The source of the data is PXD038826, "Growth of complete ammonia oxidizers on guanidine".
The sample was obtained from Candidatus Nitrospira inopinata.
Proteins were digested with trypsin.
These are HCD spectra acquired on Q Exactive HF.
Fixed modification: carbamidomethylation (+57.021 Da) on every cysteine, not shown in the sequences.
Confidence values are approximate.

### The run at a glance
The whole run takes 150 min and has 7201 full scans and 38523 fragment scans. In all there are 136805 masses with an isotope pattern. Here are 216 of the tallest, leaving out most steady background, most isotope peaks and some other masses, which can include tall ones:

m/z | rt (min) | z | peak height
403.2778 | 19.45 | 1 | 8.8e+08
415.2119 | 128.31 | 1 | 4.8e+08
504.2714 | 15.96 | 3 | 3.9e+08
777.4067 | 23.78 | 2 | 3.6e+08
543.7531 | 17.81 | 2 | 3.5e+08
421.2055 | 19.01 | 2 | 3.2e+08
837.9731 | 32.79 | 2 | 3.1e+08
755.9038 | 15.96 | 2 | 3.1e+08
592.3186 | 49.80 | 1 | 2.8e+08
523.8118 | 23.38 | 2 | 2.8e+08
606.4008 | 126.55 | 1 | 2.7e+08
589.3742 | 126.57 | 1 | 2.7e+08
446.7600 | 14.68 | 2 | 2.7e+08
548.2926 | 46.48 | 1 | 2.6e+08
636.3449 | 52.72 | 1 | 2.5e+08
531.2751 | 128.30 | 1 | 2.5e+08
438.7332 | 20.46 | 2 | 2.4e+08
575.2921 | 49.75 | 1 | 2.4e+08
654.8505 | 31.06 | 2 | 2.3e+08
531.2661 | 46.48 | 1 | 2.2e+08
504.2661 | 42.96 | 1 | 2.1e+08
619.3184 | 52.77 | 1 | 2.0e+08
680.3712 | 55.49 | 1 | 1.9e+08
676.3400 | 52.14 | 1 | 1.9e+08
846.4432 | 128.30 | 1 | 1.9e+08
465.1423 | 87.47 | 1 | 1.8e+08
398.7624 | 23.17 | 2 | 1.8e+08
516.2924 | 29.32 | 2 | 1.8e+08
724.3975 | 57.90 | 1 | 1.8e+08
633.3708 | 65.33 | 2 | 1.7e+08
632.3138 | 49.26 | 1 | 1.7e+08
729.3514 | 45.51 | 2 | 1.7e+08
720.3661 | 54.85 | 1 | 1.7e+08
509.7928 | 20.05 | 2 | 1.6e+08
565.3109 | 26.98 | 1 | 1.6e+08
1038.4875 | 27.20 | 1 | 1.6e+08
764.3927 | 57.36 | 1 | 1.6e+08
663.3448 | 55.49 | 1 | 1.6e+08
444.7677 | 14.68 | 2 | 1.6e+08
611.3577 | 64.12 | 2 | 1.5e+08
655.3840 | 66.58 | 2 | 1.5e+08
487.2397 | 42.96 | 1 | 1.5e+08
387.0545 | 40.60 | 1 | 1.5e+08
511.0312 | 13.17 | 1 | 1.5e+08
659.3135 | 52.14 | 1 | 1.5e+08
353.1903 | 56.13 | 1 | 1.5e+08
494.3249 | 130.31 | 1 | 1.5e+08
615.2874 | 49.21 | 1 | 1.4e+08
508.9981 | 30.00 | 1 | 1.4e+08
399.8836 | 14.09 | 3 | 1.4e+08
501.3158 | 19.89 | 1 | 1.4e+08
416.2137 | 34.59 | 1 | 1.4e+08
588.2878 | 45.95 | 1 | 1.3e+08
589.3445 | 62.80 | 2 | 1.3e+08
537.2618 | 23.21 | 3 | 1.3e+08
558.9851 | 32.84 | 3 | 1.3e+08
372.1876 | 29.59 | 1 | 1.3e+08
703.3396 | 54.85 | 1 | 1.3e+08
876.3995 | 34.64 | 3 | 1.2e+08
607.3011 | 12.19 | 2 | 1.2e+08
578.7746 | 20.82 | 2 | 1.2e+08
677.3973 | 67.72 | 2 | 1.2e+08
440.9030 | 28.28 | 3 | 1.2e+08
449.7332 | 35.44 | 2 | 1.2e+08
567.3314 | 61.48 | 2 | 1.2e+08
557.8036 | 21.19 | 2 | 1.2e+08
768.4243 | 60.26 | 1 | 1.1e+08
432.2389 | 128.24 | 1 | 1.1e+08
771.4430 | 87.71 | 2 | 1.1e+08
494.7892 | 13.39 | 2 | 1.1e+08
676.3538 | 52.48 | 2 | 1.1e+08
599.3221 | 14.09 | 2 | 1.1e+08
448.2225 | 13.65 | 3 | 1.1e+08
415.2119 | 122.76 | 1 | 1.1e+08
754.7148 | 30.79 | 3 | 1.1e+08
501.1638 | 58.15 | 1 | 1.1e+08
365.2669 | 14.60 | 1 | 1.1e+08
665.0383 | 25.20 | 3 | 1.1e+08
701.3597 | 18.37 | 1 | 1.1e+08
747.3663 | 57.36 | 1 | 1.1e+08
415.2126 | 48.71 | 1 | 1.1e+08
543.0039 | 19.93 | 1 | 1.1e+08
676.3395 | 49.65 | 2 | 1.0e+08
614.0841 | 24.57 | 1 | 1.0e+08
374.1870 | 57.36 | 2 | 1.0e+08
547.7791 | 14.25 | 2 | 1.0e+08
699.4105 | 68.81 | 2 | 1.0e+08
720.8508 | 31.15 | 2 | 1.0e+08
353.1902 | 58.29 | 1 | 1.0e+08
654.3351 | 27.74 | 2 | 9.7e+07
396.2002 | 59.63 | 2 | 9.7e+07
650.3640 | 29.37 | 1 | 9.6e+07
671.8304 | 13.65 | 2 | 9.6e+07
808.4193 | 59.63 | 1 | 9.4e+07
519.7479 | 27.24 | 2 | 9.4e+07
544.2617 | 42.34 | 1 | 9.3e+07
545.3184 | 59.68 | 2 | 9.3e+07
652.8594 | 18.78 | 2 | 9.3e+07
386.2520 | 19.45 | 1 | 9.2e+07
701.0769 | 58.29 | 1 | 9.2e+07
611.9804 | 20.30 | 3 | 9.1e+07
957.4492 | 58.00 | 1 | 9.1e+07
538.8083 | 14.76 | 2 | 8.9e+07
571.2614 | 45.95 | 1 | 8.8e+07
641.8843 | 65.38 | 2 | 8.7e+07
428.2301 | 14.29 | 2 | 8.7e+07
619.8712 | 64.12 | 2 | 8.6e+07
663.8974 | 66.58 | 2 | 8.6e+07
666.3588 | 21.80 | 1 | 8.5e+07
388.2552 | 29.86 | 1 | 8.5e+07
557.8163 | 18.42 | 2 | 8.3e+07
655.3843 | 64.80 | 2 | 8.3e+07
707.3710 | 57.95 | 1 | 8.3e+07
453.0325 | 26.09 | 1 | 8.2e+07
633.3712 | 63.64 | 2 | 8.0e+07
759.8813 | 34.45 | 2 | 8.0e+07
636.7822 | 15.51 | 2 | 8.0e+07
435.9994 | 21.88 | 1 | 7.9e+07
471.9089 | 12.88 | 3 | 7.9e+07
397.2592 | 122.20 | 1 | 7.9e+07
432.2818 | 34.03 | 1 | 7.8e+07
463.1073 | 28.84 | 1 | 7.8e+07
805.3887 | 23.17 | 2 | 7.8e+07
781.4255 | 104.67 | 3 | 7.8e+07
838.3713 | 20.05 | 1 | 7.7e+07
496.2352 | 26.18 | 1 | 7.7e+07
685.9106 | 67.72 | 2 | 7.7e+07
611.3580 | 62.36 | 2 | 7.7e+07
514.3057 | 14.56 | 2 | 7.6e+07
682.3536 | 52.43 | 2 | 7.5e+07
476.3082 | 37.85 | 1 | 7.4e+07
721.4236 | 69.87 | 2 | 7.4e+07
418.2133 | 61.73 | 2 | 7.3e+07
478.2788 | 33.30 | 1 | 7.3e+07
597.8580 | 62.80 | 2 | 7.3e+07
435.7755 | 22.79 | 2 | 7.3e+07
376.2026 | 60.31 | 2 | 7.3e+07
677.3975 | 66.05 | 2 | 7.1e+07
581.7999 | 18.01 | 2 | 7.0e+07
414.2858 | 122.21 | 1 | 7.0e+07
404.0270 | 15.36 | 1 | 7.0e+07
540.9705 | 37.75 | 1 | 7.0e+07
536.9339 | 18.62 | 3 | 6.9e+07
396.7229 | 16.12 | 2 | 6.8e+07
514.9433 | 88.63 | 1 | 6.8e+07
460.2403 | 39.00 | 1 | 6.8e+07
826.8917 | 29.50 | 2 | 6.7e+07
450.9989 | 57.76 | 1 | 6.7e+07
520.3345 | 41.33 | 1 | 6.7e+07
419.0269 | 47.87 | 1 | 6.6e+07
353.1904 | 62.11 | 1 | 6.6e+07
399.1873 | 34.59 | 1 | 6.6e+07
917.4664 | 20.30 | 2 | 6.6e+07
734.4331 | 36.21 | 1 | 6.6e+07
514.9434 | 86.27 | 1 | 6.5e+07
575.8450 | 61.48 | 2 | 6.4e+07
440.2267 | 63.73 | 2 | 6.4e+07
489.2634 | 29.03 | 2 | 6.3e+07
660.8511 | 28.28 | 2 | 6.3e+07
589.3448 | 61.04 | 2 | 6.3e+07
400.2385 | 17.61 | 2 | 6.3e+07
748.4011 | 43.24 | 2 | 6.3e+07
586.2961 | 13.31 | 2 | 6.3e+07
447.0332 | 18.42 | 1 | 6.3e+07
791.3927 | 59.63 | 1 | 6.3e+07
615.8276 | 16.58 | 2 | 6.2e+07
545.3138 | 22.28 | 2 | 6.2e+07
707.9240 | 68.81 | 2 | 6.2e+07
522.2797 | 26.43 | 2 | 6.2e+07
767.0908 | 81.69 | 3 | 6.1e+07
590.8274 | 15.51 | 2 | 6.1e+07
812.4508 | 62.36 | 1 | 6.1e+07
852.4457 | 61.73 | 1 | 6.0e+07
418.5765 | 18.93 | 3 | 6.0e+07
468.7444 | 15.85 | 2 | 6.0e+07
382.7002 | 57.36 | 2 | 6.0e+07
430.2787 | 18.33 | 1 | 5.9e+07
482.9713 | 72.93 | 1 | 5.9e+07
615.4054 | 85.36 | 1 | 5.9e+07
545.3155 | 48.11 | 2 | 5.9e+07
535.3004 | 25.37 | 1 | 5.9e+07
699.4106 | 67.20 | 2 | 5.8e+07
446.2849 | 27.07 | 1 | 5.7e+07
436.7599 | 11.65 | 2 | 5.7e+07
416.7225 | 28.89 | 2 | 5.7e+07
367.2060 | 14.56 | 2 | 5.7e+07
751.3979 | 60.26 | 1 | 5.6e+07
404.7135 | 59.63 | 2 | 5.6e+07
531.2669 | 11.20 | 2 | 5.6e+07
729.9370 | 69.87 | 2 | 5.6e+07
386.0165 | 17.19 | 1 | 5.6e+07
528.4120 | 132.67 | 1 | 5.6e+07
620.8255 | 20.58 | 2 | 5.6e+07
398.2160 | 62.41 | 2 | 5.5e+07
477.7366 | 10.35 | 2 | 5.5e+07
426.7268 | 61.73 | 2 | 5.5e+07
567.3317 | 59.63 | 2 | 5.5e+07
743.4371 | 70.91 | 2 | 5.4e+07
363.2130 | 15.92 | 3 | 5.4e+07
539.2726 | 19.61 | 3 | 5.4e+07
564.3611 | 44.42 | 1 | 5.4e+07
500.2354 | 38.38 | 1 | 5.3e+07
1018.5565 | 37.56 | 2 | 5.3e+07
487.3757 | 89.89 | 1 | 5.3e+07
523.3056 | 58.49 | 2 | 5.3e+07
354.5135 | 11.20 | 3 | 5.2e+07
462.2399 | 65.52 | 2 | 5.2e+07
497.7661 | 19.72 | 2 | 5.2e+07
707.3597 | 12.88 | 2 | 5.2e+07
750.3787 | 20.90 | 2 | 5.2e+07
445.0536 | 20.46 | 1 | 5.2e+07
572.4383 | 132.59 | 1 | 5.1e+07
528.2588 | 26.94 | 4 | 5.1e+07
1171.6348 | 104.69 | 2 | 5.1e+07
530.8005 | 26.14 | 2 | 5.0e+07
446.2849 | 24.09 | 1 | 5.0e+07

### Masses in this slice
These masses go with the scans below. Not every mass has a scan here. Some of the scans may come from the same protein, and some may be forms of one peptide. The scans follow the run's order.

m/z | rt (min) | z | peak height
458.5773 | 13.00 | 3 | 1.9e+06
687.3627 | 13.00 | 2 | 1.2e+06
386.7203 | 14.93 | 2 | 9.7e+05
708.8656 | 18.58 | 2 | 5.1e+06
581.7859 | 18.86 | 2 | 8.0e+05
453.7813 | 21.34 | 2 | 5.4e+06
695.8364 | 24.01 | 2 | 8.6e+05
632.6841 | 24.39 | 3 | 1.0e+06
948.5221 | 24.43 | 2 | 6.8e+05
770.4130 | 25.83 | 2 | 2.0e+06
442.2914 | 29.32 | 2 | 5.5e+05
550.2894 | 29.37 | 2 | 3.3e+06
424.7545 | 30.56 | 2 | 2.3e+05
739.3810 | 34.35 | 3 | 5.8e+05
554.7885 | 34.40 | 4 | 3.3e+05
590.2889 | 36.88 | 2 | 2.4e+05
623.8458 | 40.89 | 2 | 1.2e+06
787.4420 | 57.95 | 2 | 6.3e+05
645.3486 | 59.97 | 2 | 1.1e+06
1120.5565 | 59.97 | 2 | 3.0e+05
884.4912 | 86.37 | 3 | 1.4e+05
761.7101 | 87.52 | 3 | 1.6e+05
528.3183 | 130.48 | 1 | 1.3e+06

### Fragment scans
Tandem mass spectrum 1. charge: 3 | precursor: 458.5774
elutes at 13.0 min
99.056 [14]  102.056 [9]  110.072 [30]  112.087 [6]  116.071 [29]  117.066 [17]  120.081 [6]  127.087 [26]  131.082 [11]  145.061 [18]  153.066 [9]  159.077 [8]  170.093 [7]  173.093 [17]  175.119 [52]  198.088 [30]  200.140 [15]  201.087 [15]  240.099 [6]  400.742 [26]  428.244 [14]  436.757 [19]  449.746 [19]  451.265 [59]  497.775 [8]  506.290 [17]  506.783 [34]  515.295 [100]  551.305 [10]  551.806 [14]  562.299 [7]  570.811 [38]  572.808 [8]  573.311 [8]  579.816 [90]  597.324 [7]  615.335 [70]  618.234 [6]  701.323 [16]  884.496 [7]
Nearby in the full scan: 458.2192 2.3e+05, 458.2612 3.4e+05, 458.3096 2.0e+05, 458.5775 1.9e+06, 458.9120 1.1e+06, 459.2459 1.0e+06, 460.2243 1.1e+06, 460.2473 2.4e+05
Sequences that fit:
1. GSAEQTGAVRIER (0.99)
What each peak is: 175.119 [y1], 400.742 [y7^2], 451.265 [y8^2], 515.295 [y9^2], 579.816 [y10^2], 615.335 [y11^2], 145.061 [b2], 884.496 [y8-NH3], 506.290 [y9-H2O^2], 506.783 [y9-NH3^2], 570.811 [y10-H2O^2], 198.088 [b3-H2O], 117.066 [a2], 131.082 [SA-CO internal], 159.077 [SA internal], 173.093 [AE-CO internal], 201.087 [AE internal], 102.056 [imm E], 112.087 [imm R-NH3]

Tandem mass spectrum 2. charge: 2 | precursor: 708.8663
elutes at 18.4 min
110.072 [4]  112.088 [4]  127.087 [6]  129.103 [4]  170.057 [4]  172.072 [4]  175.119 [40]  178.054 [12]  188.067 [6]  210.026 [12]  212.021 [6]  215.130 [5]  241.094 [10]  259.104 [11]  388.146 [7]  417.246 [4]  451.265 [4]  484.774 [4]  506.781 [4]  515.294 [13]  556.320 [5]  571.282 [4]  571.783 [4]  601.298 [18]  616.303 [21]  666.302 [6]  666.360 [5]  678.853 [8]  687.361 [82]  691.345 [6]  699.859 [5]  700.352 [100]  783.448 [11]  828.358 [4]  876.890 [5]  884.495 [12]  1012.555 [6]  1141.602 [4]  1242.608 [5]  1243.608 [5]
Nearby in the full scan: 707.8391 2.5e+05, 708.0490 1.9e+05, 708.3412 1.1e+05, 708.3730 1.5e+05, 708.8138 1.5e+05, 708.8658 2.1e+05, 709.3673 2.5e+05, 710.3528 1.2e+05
Compared with scan 1, the neutral mass is about 43.01 Da heavier. The peaks in common include that scan's y1, y8^2 and y9^2. Shifted by that mass: scan 1's b2 to 188.067.
Sequences that fit:
1. [+43.0058]-GSAEQTGAVRIER (0.85)
What each peak is: 175.119 [y1], 417.246 [y3], 451.265 [y8^2], 515.294 [y9^2], 188.067 [b2], 259.104 [b3], 388.146 [b4], 1242.608 [b12], 556.320 [y4-NH3], 783.448 [y7-NH3], 884.495 [y8-NH3], 1012.555 [y9-NH3], 506.781 [y9-NH3^2], 1141.602 [y10-NH3], 170.057 [b2-H2O], 241.094 [b3-H2O], 699.859 [prec-H2O^2], 700.352 [prec-NH3^2], 112.088 [imm R-NH3], 1243.608 [b12+i]

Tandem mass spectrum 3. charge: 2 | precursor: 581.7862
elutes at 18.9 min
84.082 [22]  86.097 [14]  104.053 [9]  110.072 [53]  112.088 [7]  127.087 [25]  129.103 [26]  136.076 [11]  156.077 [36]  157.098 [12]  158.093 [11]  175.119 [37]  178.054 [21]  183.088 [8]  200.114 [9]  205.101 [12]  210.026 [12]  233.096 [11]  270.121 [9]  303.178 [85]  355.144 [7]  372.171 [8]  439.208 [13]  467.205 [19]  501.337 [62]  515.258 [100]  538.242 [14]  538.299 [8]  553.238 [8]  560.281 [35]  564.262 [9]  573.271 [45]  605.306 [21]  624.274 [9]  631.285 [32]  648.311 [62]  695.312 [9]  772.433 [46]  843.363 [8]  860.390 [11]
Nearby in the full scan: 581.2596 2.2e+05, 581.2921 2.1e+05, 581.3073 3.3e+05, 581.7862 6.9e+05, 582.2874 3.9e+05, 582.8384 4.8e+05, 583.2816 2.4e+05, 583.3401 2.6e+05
Sequences that fit:
1. [+43.0058]-RLYGDPDGAR (0.35)
What each peak is: 175.119 [y1], 303.178 [y3], 515.258 [y5], 200.114 [b1], 648.311 [b5], 860.390 [b7], 158.093 [y1-NH3], 631.285 [b5-NH3], 843.363 [b7-NH3], 573.271 [prec-NH3^2], 86.097 [imm L/I], 112.088 [imm R-NH3], 136.076 [imm Y]

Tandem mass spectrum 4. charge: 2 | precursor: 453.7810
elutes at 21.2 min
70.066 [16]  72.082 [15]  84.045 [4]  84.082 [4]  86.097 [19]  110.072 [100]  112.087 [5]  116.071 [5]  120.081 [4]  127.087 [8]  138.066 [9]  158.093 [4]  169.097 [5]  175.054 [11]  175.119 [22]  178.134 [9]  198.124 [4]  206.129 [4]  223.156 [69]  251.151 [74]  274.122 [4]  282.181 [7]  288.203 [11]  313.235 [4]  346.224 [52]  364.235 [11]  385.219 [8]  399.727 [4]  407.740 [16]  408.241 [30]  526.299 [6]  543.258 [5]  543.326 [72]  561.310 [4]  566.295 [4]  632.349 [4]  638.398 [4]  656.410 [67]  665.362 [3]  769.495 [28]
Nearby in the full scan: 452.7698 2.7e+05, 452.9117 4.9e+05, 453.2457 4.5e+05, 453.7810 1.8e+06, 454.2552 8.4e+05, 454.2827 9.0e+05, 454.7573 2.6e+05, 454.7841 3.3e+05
Sequences that fit:
1. HLLPALSR (0.98)
What each peak is: 175.119 [y1], 543.326 [y5], 656.410 [y6], 769.495 [y7], 251.151 [b2], 364.235 [b3], 158.093 [y1-NH3], 526.299 [y5-NH3], 638.398 [y6-H2O], 346.224 [b3-H2O], 223.156 [a2], 169.097 [PA internal], 282.181 [LPA internal], 70.066 [imm P], 86.097 [imm L/I], 110.072 [imm H], 112.087 [imm R-NH3]

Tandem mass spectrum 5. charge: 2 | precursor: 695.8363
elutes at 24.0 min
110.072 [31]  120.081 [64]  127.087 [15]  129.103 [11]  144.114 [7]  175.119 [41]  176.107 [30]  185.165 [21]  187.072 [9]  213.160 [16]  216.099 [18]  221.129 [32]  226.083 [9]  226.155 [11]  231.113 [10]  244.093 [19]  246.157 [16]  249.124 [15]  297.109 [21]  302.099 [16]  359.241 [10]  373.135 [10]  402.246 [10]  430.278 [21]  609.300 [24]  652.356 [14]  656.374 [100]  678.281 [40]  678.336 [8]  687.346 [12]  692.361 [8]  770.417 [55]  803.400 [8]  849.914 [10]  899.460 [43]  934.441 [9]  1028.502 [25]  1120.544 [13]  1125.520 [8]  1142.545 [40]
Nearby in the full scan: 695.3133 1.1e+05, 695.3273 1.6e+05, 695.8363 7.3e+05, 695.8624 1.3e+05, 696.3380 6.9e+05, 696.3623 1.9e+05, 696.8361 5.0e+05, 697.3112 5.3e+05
Sequences that fit:
1. FTNEENPEALAR (0.99)
What each peak is: 175.119 [y1], 246.157 [y2], 359.241 [y3], 430.278 [y4], 656.374 [y6], 770.417 [y7], 899.460 [y8], 1028.502 [y9], 1142.545 [y10], 249.124 [b2], 1125.520 [y10-NH3], 231.113 [b2-H2O], 221.129 [a2], 216.099 [TN internal], 226.083 [NE-H2O internal], 244.093 [NE internal], 373.135 [NEE internal], 120.081 [imm F]

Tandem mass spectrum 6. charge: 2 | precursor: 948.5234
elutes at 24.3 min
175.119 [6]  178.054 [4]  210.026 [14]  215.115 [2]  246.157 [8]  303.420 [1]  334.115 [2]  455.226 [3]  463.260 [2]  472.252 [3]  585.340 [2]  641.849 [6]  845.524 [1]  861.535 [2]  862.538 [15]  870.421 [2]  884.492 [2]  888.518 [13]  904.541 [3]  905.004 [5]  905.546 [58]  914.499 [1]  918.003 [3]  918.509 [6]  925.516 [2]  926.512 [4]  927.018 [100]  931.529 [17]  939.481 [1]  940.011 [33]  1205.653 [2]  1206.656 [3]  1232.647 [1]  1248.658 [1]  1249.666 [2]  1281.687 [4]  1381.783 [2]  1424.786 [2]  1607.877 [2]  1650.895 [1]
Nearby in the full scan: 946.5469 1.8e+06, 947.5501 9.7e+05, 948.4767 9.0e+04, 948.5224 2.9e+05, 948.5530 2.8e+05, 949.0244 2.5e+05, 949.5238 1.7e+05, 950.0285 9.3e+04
Sequences that fit:
1. TVREVAK[+43.0058]EQQVLPEAR (0.20)
2. [+43.0058]-TVREVAKEQQVLPEAR (0.15)
The doubt is over which residue is modified.
What each peak is for the leading candidate: 175.119 [y1], 246.157 [y2], 472.252 [y4], 585.340 [b5], 1424.786 [b12], 1650.895 [b14], 455.226 [y4-NH3], 939.481 [b8-NH3], 940.011 [prec-NH3^2]

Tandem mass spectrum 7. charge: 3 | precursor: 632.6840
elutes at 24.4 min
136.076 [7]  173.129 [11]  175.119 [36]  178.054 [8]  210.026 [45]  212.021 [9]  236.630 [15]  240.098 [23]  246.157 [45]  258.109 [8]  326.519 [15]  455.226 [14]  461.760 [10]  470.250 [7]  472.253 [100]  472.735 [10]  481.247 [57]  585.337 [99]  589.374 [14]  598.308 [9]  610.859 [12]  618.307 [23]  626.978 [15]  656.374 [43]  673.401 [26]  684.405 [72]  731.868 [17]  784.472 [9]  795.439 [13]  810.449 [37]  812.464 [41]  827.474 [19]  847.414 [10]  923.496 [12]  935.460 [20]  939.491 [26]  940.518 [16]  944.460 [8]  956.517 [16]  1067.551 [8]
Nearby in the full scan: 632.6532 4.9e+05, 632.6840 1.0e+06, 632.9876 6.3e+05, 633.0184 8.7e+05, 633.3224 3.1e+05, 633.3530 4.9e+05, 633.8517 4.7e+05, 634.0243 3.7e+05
Sequences that fit:
1. TVREVAK[+43.0058]EQQVLPEAR (0.90)
What each peak is: 175.119 [y1], 246.157 [y2], 472.253 [y4], 236.630 [y4^2], 684.405 [y6], 812.464 [y7], 940.518 [y8], 585.337 [b5], 656.374 [b6], 827.474 [b7], 956.517 [b8], 455.226 [y4-NH3], 795.439 [y7-NH3], 923.496 [y8-NH3], 461.760 [y8-H2O^2], 810.449 [b7-NH3], 939.491 [b8-NH3], 470.250 [b8-NH3^2], 1067.551 [b9-NH3], 598.308 [b10-NH3^2], 173.129 [a2], 240.098 [EQ-H2O internal], 258.109 [EQ internal]

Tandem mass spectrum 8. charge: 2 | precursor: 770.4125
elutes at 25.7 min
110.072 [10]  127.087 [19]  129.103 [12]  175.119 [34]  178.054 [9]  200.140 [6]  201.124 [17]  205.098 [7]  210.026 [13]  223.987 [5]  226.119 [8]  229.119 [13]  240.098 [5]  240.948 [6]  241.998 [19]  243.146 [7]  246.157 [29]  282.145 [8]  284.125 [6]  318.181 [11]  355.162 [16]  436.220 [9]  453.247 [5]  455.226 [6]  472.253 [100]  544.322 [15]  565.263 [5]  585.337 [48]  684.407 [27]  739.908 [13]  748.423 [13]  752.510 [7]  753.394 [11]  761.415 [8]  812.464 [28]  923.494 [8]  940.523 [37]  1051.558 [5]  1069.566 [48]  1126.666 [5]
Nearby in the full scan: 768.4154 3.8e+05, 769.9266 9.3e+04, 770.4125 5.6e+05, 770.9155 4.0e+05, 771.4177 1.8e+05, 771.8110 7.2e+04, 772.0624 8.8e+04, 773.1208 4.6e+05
Compared with scan 7, this peptide measures about 356.22 Da lighter. Recurring here: that scan's y1, y2, y4, y6, y7 and y8. Moved by the same mass: scan 7's b5 to 229.119 (b2 here).
Sequences that fit:
1. EVAK[+43.0058]EQQVLPEAR (0.90)
What each peak is: 175.119 [y1], 246.157 [y2], 472.253 [y4], 585.337 [y5], 684.407 [y6], 812.464 [y7], 940.523 [y8], 1069.566 [y9], 229.119 [b2], 455.226 [y4-NH3], 923.494 [y8-NH3], 282.145 [b3-H2O], 453.247 [b4-H2O], 201.124 [a2], 243.146 [AK[+43.0058] internal]

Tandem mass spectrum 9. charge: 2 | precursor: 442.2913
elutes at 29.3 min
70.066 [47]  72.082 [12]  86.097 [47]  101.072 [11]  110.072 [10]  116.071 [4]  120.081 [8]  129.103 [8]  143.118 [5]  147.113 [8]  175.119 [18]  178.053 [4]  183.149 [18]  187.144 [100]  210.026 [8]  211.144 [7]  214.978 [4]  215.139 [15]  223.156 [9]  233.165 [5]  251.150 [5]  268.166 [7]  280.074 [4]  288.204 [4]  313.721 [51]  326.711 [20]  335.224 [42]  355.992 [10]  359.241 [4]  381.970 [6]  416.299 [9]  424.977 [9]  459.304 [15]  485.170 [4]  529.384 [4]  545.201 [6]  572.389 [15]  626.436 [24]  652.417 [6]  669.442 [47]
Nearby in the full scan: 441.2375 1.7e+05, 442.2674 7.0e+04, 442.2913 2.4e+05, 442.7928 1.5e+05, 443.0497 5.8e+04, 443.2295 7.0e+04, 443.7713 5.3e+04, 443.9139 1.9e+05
Sequences that fit:
1. TLPLK[+43.0058]IR (0.90)
What each peak is: 175.119 [y1], 288.204 [y2], 459.304 [y3], 572.389 [y4], 669.442 [y5], 335.224 [y5^2], 215.139 [b2], 652.417 [y5-NH3], 326.711 [y5-NH3^2], 187.144 [a2], 183.149 [LP-CO internal], 211.144 [LP internal], 70.066 [imm P], 86.097 [imm L/I]

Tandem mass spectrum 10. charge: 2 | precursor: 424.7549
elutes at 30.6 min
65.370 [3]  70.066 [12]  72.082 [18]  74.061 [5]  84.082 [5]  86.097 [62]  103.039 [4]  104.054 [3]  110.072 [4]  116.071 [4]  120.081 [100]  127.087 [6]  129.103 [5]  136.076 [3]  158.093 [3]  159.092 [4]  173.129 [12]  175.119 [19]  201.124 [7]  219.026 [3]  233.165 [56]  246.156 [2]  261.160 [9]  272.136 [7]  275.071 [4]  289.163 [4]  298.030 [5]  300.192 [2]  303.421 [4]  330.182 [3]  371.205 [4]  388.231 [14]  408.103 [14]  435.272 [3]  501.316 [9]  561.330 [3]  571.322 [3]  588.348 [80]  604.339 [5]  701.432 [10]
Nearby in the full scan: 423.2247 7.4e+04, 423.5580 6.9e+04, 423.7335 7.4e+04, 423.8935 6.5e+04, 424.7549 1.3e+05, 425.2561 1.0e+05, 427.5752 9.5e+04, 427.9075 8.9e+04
Sequences that fit:
1. FLSLVNR (0.99)
What each peak is: 175.119 [y1], 289.163 [y2], 388.231 [y3], 501.316 [y4], 588.348 [y5], 701.432 [y6], 261.160 [b2], 158.093 [y1-NH3], 272.136 [y2-NH3], 371.205 [y3-NH3], 571.322 [y5-NH3], 330.182 [b3-H2O], 233.165 [a2], 173.129 [LS-CO internal], 201.124 [LS internal], 300.192 [SLV internal], 72.082 [imm V], 86.097 [imm L/I], 120.081 [imm F]

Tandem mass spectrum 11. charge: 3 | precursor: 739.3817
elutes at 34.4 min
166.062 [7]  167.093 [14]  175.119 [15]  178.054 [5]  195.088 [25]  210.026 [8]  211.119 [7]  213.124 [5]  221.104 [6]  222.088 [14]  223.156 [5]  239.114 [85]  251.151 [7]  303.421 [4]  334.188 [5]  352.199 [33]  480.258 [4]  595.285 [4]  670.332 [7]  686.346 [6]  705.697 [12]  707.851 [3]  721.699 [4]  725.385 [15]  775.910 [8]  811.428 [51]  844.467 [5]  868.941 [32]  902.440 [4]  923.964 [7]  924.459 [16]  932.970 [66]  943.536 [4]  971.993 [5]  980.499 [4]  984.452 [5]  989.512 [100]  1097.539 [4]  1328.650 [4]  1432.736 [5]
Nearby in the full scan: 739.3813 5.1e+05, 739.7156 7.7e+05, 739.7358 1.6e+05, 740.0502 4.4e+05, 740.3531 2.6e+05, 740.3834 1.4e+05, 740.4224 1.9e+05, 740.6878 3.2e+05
Sequences that fit:
1. THLQDATPVRLGQEFGGYAR (0.99)
What each peak is: 175.119 [y1], 670.332 [y6], 984.452 [y9], 1097.539 [y10], 725.385 [y13^2], 775.910 [y14^2], 811.428 [y15^2], 868.941 [y16^2], 932.970 [y17^2], 989.512 [y18^2], 705.697 [y19^3], 239.114 [b2], 352.199 [b3], 480.258 [b4], 595.285 [b5], 1432.736 [y13-NH3], 923.964 [y17-H2O^2], 924.459 [y17-NH3^2], 980.499 [y18-H2O^2], 221.104 [b2-H2O], 334.188 [b3-H2O], 211.119 [a2], 223.156 [HL-CO internal], 251.151 [HL internal]

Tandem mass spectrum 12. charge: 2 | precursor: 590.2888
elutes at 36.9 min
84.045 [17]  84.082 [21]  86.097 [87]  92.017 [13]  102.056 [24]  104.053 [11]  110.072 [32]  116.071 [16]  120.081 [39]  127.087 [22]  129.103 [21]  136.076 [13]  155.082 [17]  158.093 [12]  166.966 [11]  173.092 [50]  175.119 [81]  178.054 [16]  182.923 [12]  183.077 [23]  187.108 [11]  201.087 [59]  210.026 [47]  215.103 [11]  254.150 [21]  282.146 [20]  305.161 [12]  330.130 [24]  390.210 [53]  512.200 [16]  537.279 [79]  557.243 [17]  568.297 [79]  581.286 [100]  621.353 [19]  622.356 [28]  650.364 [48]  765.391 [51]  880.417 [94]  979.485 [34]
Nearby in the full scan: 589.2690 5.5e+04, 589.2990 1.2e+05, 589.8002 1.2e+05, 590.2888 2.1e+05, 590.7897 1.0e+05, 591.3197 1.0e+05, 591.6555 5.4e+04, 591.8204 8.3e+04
Sequences that fit:
1. EAVDDLFSQR (0.99)
What each peak is: 175.119 [y1], 390.210 [y3], 537.279 [y4], 650.364 [y5], 765.391 [y6], 880.417 [y7], 979.485 [y8], 201.087 [b2], 158.093 [y1-NH3], 183.077 [b2-H2O], 282.146 [b3-H2O], 512.200 [b5-H2O], 102.056 [a1], 173.092 [a2], 581.286 [prec-H2O^2], 187.108 [VD-CO internal], 215.103 [VD internal], 330.130 [VDD internal], 84.045 [imm E-H2O], 86.097 [imm L/I], 120.081 [imm F]

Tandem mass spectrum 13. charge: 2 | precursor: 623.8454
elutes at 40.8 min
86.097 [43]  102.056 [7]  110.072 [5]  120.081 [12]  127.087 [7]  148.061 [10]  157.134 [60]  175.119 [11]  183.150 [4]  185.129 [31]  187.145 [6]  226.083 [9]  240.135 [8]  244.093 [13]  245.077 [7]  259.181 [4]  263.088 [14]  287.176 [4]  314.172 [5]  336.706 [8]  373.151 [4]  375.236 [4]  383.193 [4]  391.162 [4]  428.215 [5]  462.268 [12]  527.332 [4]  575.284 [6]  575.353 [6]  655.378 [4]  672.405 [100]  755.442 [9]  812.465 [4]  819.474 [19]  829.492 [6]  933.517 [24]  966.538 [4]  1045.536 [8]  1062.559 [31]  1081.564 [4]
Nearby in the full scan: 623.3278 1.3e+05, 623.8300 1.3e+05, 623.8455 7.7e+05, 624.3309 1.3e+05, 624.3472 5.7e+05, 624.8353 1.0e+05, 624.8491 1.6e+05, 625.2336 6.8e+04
Sequences that fit:
1. AIENFPISSLR (0.99)
What each peak is: 175.119 [y1], 375.236 [y3], 462.268 [y4], 575.353 [y5], 672.405 [y6], 336.706 [y6^2], 819.474 [y7], 933.517 [y8], 1062.559 [y9], 185.129 [b2], 314.172 [b3], 428.215 [b4], 575.284 [b5], 655.378 [y6-NH3], 1045.536 [y9-NH3], 157.134 [a2], 226.083 [EN-H2O internal], 244.093 [EN internal], 373.151 [ENF-H2O internal], 391.162 [ENF internal], 86.097 [imm L/I], 102.056 [imm E], 120.081 [imm F]

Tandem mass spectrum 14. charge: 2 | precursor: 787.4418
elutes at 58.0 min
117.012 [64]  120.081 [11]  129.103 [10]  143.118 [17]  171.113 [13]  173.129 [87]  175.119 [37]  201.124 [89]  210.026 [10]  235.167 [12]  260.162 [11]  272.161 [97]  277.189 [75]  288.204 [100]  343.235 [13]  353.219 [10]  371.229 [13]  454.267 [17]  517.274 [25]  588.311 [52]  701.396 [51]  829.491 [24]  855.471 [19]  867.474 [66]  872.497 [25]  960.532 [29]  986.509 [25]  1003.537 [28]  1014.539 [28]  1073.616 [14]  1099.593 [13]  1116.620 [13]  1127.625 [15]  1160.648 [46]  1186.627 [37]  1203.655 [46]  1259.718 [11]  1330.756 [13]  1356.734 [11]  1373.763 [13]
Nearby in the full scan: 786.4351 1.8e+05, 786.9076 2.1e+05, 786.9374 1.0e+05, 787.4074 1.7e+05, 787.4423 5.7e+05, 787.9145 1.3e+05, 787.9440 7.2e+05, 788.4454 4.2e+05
Sequences that fit:
1. TVAVSLMK[+43.0058]IANDIR (0.90)
What each peak is: 175.119 [y1], 288.204 [y2], 517.274 [y4], 588.311 [y5], 701.396 [y6], 872.497 [y7], 1003.537 [y8], 1116.620 [y9], 1203.655 [y10], 1373.763 [y12], 201.124 [b2], 272.161 [b3], 371.229 [b4], 986.509 [y8-NH3], 1099.593 [y9-NH3], 1186.627 [y10-NH3], 1356.734 [y12-NH3], 353.219 [b4-H2O], 855.471 [b8-H2O], 173.129 [a2], 343.235 [a4], 143.118 [VA-CO internal], 171.113 [VA internal]

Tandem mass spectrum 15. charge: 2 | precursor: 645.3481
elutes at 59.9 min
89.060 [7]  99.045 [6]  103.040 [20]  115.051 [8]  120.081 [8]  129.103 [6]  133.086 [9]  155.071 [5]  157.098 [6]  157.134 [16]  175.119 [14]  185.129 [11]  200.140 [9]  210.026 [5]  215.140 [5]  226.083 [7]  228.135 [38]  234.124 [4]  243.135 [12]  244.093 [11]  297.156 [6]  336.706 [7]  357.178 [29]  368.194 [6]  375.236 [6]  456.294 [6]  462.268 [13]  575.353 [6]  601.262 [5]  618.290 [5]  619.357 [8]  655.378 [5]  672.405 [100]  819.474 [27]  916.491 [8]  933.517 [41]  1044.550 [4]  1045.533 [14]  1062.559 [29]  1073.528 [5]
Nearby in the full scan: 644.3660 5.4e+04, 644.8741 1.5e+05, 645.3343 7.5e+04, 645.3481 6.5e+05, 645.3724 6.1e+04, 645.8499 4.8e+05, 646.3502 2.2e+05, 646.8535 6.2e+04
Against scan 13, this peptide measures about 43.01 Da heavier. Shared peaks include scan 13's y3, y4, y5, y6, y6^2, y7, y8 and y9. Shifted by that mass: scan 13's b2 to 228.135, b3 to 357.178, b5 to 618.290.
Sequences that fit:
1. [+43.0058]-AIENFPISSLR (0.75)
What each peak is: 175.119 [y1], 375.236 [y3], 462.268 [y4], 575.353 [y5], 672.405 [y6], 336.706 [y6^2], 819.474 [y7], 933.517 [y8], 1062.559 [y9], 115.051 [b1], 228.135 [b2], 357.178 [b3], 618.290 [b5], 655.378 [y6-NH3], 916.491 [y8-NH3], 1044.550 [y9-H2O], 1045.533 [y9-NH3], 601.262 [b5-NH3], 200.140 [a2], 215.140 [IE-CO internal], 226.083 [EN-H2O internal], 243.135 [IE internal], 244.093 [EN internal], 120.081 [imm F]

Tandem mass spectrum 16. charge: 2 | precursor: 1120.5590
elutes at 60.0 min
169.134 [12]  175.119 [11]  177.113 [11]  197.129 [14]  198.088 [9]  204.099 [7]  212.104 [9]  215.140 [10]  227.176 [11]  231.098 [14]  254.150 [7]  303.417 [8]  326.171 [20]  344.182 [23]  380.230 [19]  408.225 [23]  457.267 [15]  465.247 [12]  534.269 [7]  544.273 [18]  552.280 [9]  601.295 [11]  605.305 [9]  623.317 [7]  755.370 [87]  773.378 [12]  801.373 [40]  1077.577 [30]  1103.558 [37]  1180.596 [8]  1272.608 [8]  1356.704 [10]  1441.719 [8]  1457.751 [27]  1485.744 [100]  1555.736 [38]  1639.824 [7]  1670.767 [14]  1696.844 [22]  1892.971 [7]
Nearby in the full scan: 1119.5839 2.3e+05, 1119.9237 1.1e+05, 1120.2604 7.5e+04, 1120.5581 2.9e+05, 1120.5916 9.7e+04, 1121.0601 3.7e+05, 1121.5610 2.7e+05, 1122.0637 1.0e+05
Sequences that fit:
1. LTELLDPWRMTEPGGPVGSAGG (0.99)
What each peak is: 204.099 [y3], 544.273 [y7], 601.295 [y8], 755.370 [y10], 1272.608 [y14], 1555.736 [y16], 1670.767 [y17], 215.140 [b2], 344.182 [b3], 457.267 [b4], 1356.704 [b11], 1485.744 [b12], 1639.824 [b14], 1696.844 [b15], 1892.971 [b17], 197.129 [b2-H2O], 326.171 [b3-H2O], 1457.751 [a12], 212.104 [PGG internal], 227.176 [LL internal], 231.098 [TE internal], 254.150 [GPV internal], 408.225 [PGGPV internal], 465.247 [PGGPVG internal], 801.373 [PWRMTE internal]

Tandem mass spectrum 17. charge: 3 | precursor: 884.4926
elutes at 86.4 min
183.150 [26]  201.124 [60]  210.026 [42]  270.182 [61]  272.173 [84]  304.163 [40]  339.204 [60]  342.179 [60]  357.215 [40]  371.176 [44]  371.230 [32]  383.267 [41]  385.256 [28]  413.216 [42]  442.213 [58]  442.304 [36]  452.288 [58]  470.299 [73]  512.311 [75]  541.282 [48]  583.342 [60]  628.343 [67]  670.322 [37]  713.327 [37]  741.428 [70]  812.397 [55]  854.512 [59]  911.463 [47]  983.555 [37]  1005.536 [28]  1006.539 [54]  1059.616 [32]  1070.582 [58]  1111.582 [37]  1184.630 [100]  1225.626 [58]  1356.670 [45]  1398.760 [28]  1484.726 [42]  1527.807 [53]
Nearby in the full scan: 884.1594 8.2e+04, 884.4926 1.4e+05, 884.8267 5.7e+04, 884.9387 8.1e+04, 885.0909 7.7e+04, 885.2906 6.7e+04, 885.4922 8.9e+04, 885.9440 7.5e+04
Sequences that fit:
1. SLVGLIPLCAVETLNSELIDQLPR with an M+1 precursor (0.99)
What each peak is: 272.173 [y2], 385.256 [y3], 628.343 [y5], 741.428 [y6], 854.512 [y7], 983.555 [y8], 1070.582 [y9], 1184.630 [y10], 1398.760 [y12], 1527.807 [y13], 201.124 [b2], 357.215 [b4], 470.299 [b5], 339.204 [b4-H2O], 452.288 [b5-H2O], 442.304 [a5], 270.182 [LVG internal], 371.176 [PLC internal], 383.267 [LVGL internal], 442.213 [PLCA internal], 541.282 [PLCAV internal], 670.322 [PLCAVE internal]

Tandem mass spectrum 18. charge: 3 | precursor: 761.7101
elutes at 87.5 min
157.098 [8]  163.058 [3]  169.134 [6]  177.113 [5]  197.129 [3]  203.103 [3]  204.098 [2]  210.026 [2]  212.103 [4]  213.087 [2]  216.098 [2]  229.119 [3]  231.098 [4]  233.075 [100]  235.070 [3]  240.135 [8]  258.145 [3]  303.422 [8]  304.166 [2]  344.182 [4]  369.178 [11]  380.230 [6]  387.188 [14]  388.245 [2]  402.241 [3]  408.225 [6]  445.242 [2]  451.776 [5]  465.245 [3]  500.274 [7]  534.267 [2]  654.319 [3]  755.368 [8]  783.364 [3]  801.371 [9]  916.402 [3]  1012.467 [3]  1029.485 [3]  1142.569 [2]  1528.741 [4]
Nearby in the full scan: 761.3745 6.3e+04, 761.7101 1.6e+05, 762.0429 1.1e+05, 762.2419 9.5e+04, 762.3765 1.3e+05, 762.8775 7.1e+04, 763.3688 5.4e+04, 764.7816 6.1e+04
Sequences that fit:
1. [+43.0058]-LTELLDPWRMTEPGGPVGSAGG (0.40)
What each peak is: 204.098 [y3], 755.368 [y10], 157.098 [b1], 258.145 [b2], 387.188 [b3], 500.274 [b4], 1528.741 [b12], 240.135 [b2-H2O], 369.178 [b3-H2O], 212.103 [PGG internal], 216.098 [GSA internal], 344.182 [TEL internal], 408.225 [PGGPV internal], 465.245 [PGGPVG internal], 801.371 [PWRMTE internal]

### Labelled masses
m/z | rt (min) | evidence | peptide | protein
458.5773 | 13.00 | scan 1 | GSAEQTGAVRIER | fumC
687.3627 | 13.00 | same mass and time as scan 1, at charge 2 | GSAEQTGAVRIER | fumC
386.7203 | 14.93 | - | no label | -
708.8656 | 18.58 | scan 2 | [+43.0058]-GSAEQTGAVRIER | fumC
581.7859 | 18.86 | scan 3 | [+43.0058]-RLYGDPDGAR (only a guess) | Mannosylglycerate hydrolase MGH1-like glycoside hydrolase domain-containing protein (A0A0S4KT92), if the peptide is right
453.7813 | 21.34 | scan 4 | HLLPALSR | fumC
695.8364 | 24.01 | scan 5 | FTNEENPEALAR | Mannosylglycerate hydrolase MGH1-like glycoside hydrolase domain-containing protein (A0A0S4KT92)
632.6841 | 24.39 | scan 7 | TVREVAK[+43.0058]EQQVLPEAR | fumC
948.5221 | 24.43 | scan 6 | TVREVAK[+43.0058]EQQVLPEAR (only a guess) | fumC, if the peptide is right
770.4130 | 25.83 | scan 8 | EVAK[+43.0058]EQQVLPEAR | fumC
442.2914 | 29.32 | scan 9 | TLPLK[+43.0058]IR | Mannosylglycerate hydrolase MGH1-like glycoside hydrolase domain-containing protein (A0A0S4KT92)
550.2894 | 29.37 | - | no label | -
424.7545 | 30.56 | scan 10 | FLSLVNR | Mannosylglycerate hydrolase MGH1-like glycoside hydrolase domain-containing protein (A0A0S4KT92)
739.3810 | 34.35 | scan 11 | THLQDATPVRLGQEFGGYAR | fumC
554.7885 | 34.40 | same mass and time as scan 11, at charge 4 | THLQDATPVRLGQEFGGYAR | fumC
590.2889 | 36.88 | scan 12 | EAVDDLFSQR | Mannosylglycerate hydrolase MGH1-like glycoside hydrolase domain-containing protein (A0A0S4KT92)
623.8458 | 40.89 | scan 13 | AIENFPISSLR | fumC
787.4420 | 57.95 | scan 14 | TVAVSLMK[+43.0058]IANDIR | fumC
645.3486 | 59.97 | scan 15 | [+43.0058]-AIENFPISSLR (uncertain) | fumC, if the peptide is right
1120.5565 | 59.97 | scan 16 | LTELLDPWRMTEPGGPVGSAGG | fumC
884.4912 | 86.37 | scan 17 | SLVGLIPLCAVETLNSELIDQLPR with an M+1 precursor | Mannosylglycerate hydrolase MGH1-like glycoside hydrolase domain-containing protein (A0A0S4KT92)
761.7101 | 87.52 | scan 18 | [+43.0058]-LTELLDPWRMTEPGGPVGSAGG (only a guess) | fumC, if the peptide is right
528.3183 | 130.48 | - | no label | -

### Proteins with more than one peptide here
- Scans 1, 2, 4, 7, 8, 11, 13, 14 and 16: 8 peptides of Fumarate hydratase class II (fumC, A0A0S4KRS4, Candidatus Nitrospira). These scans cover residues 5-17, 38-48, 167-174, 195-214, 291-304 and 442-479 of its 479 residues. Scans 6, 15 and 18 may belong here too.
- Scans 5, 9, 10, 12 and 17: 5 peptides of Mannosylglycerate hydrolase MGH1-like glycoside hydrolase domain-containing protein (NITINOP_2711, A0A0S4KT92, Candidatus Nitrospira). These scans cover residues 332-353, 645-675 and 706-712 of its 893 residues. Scan 3 may belong here too.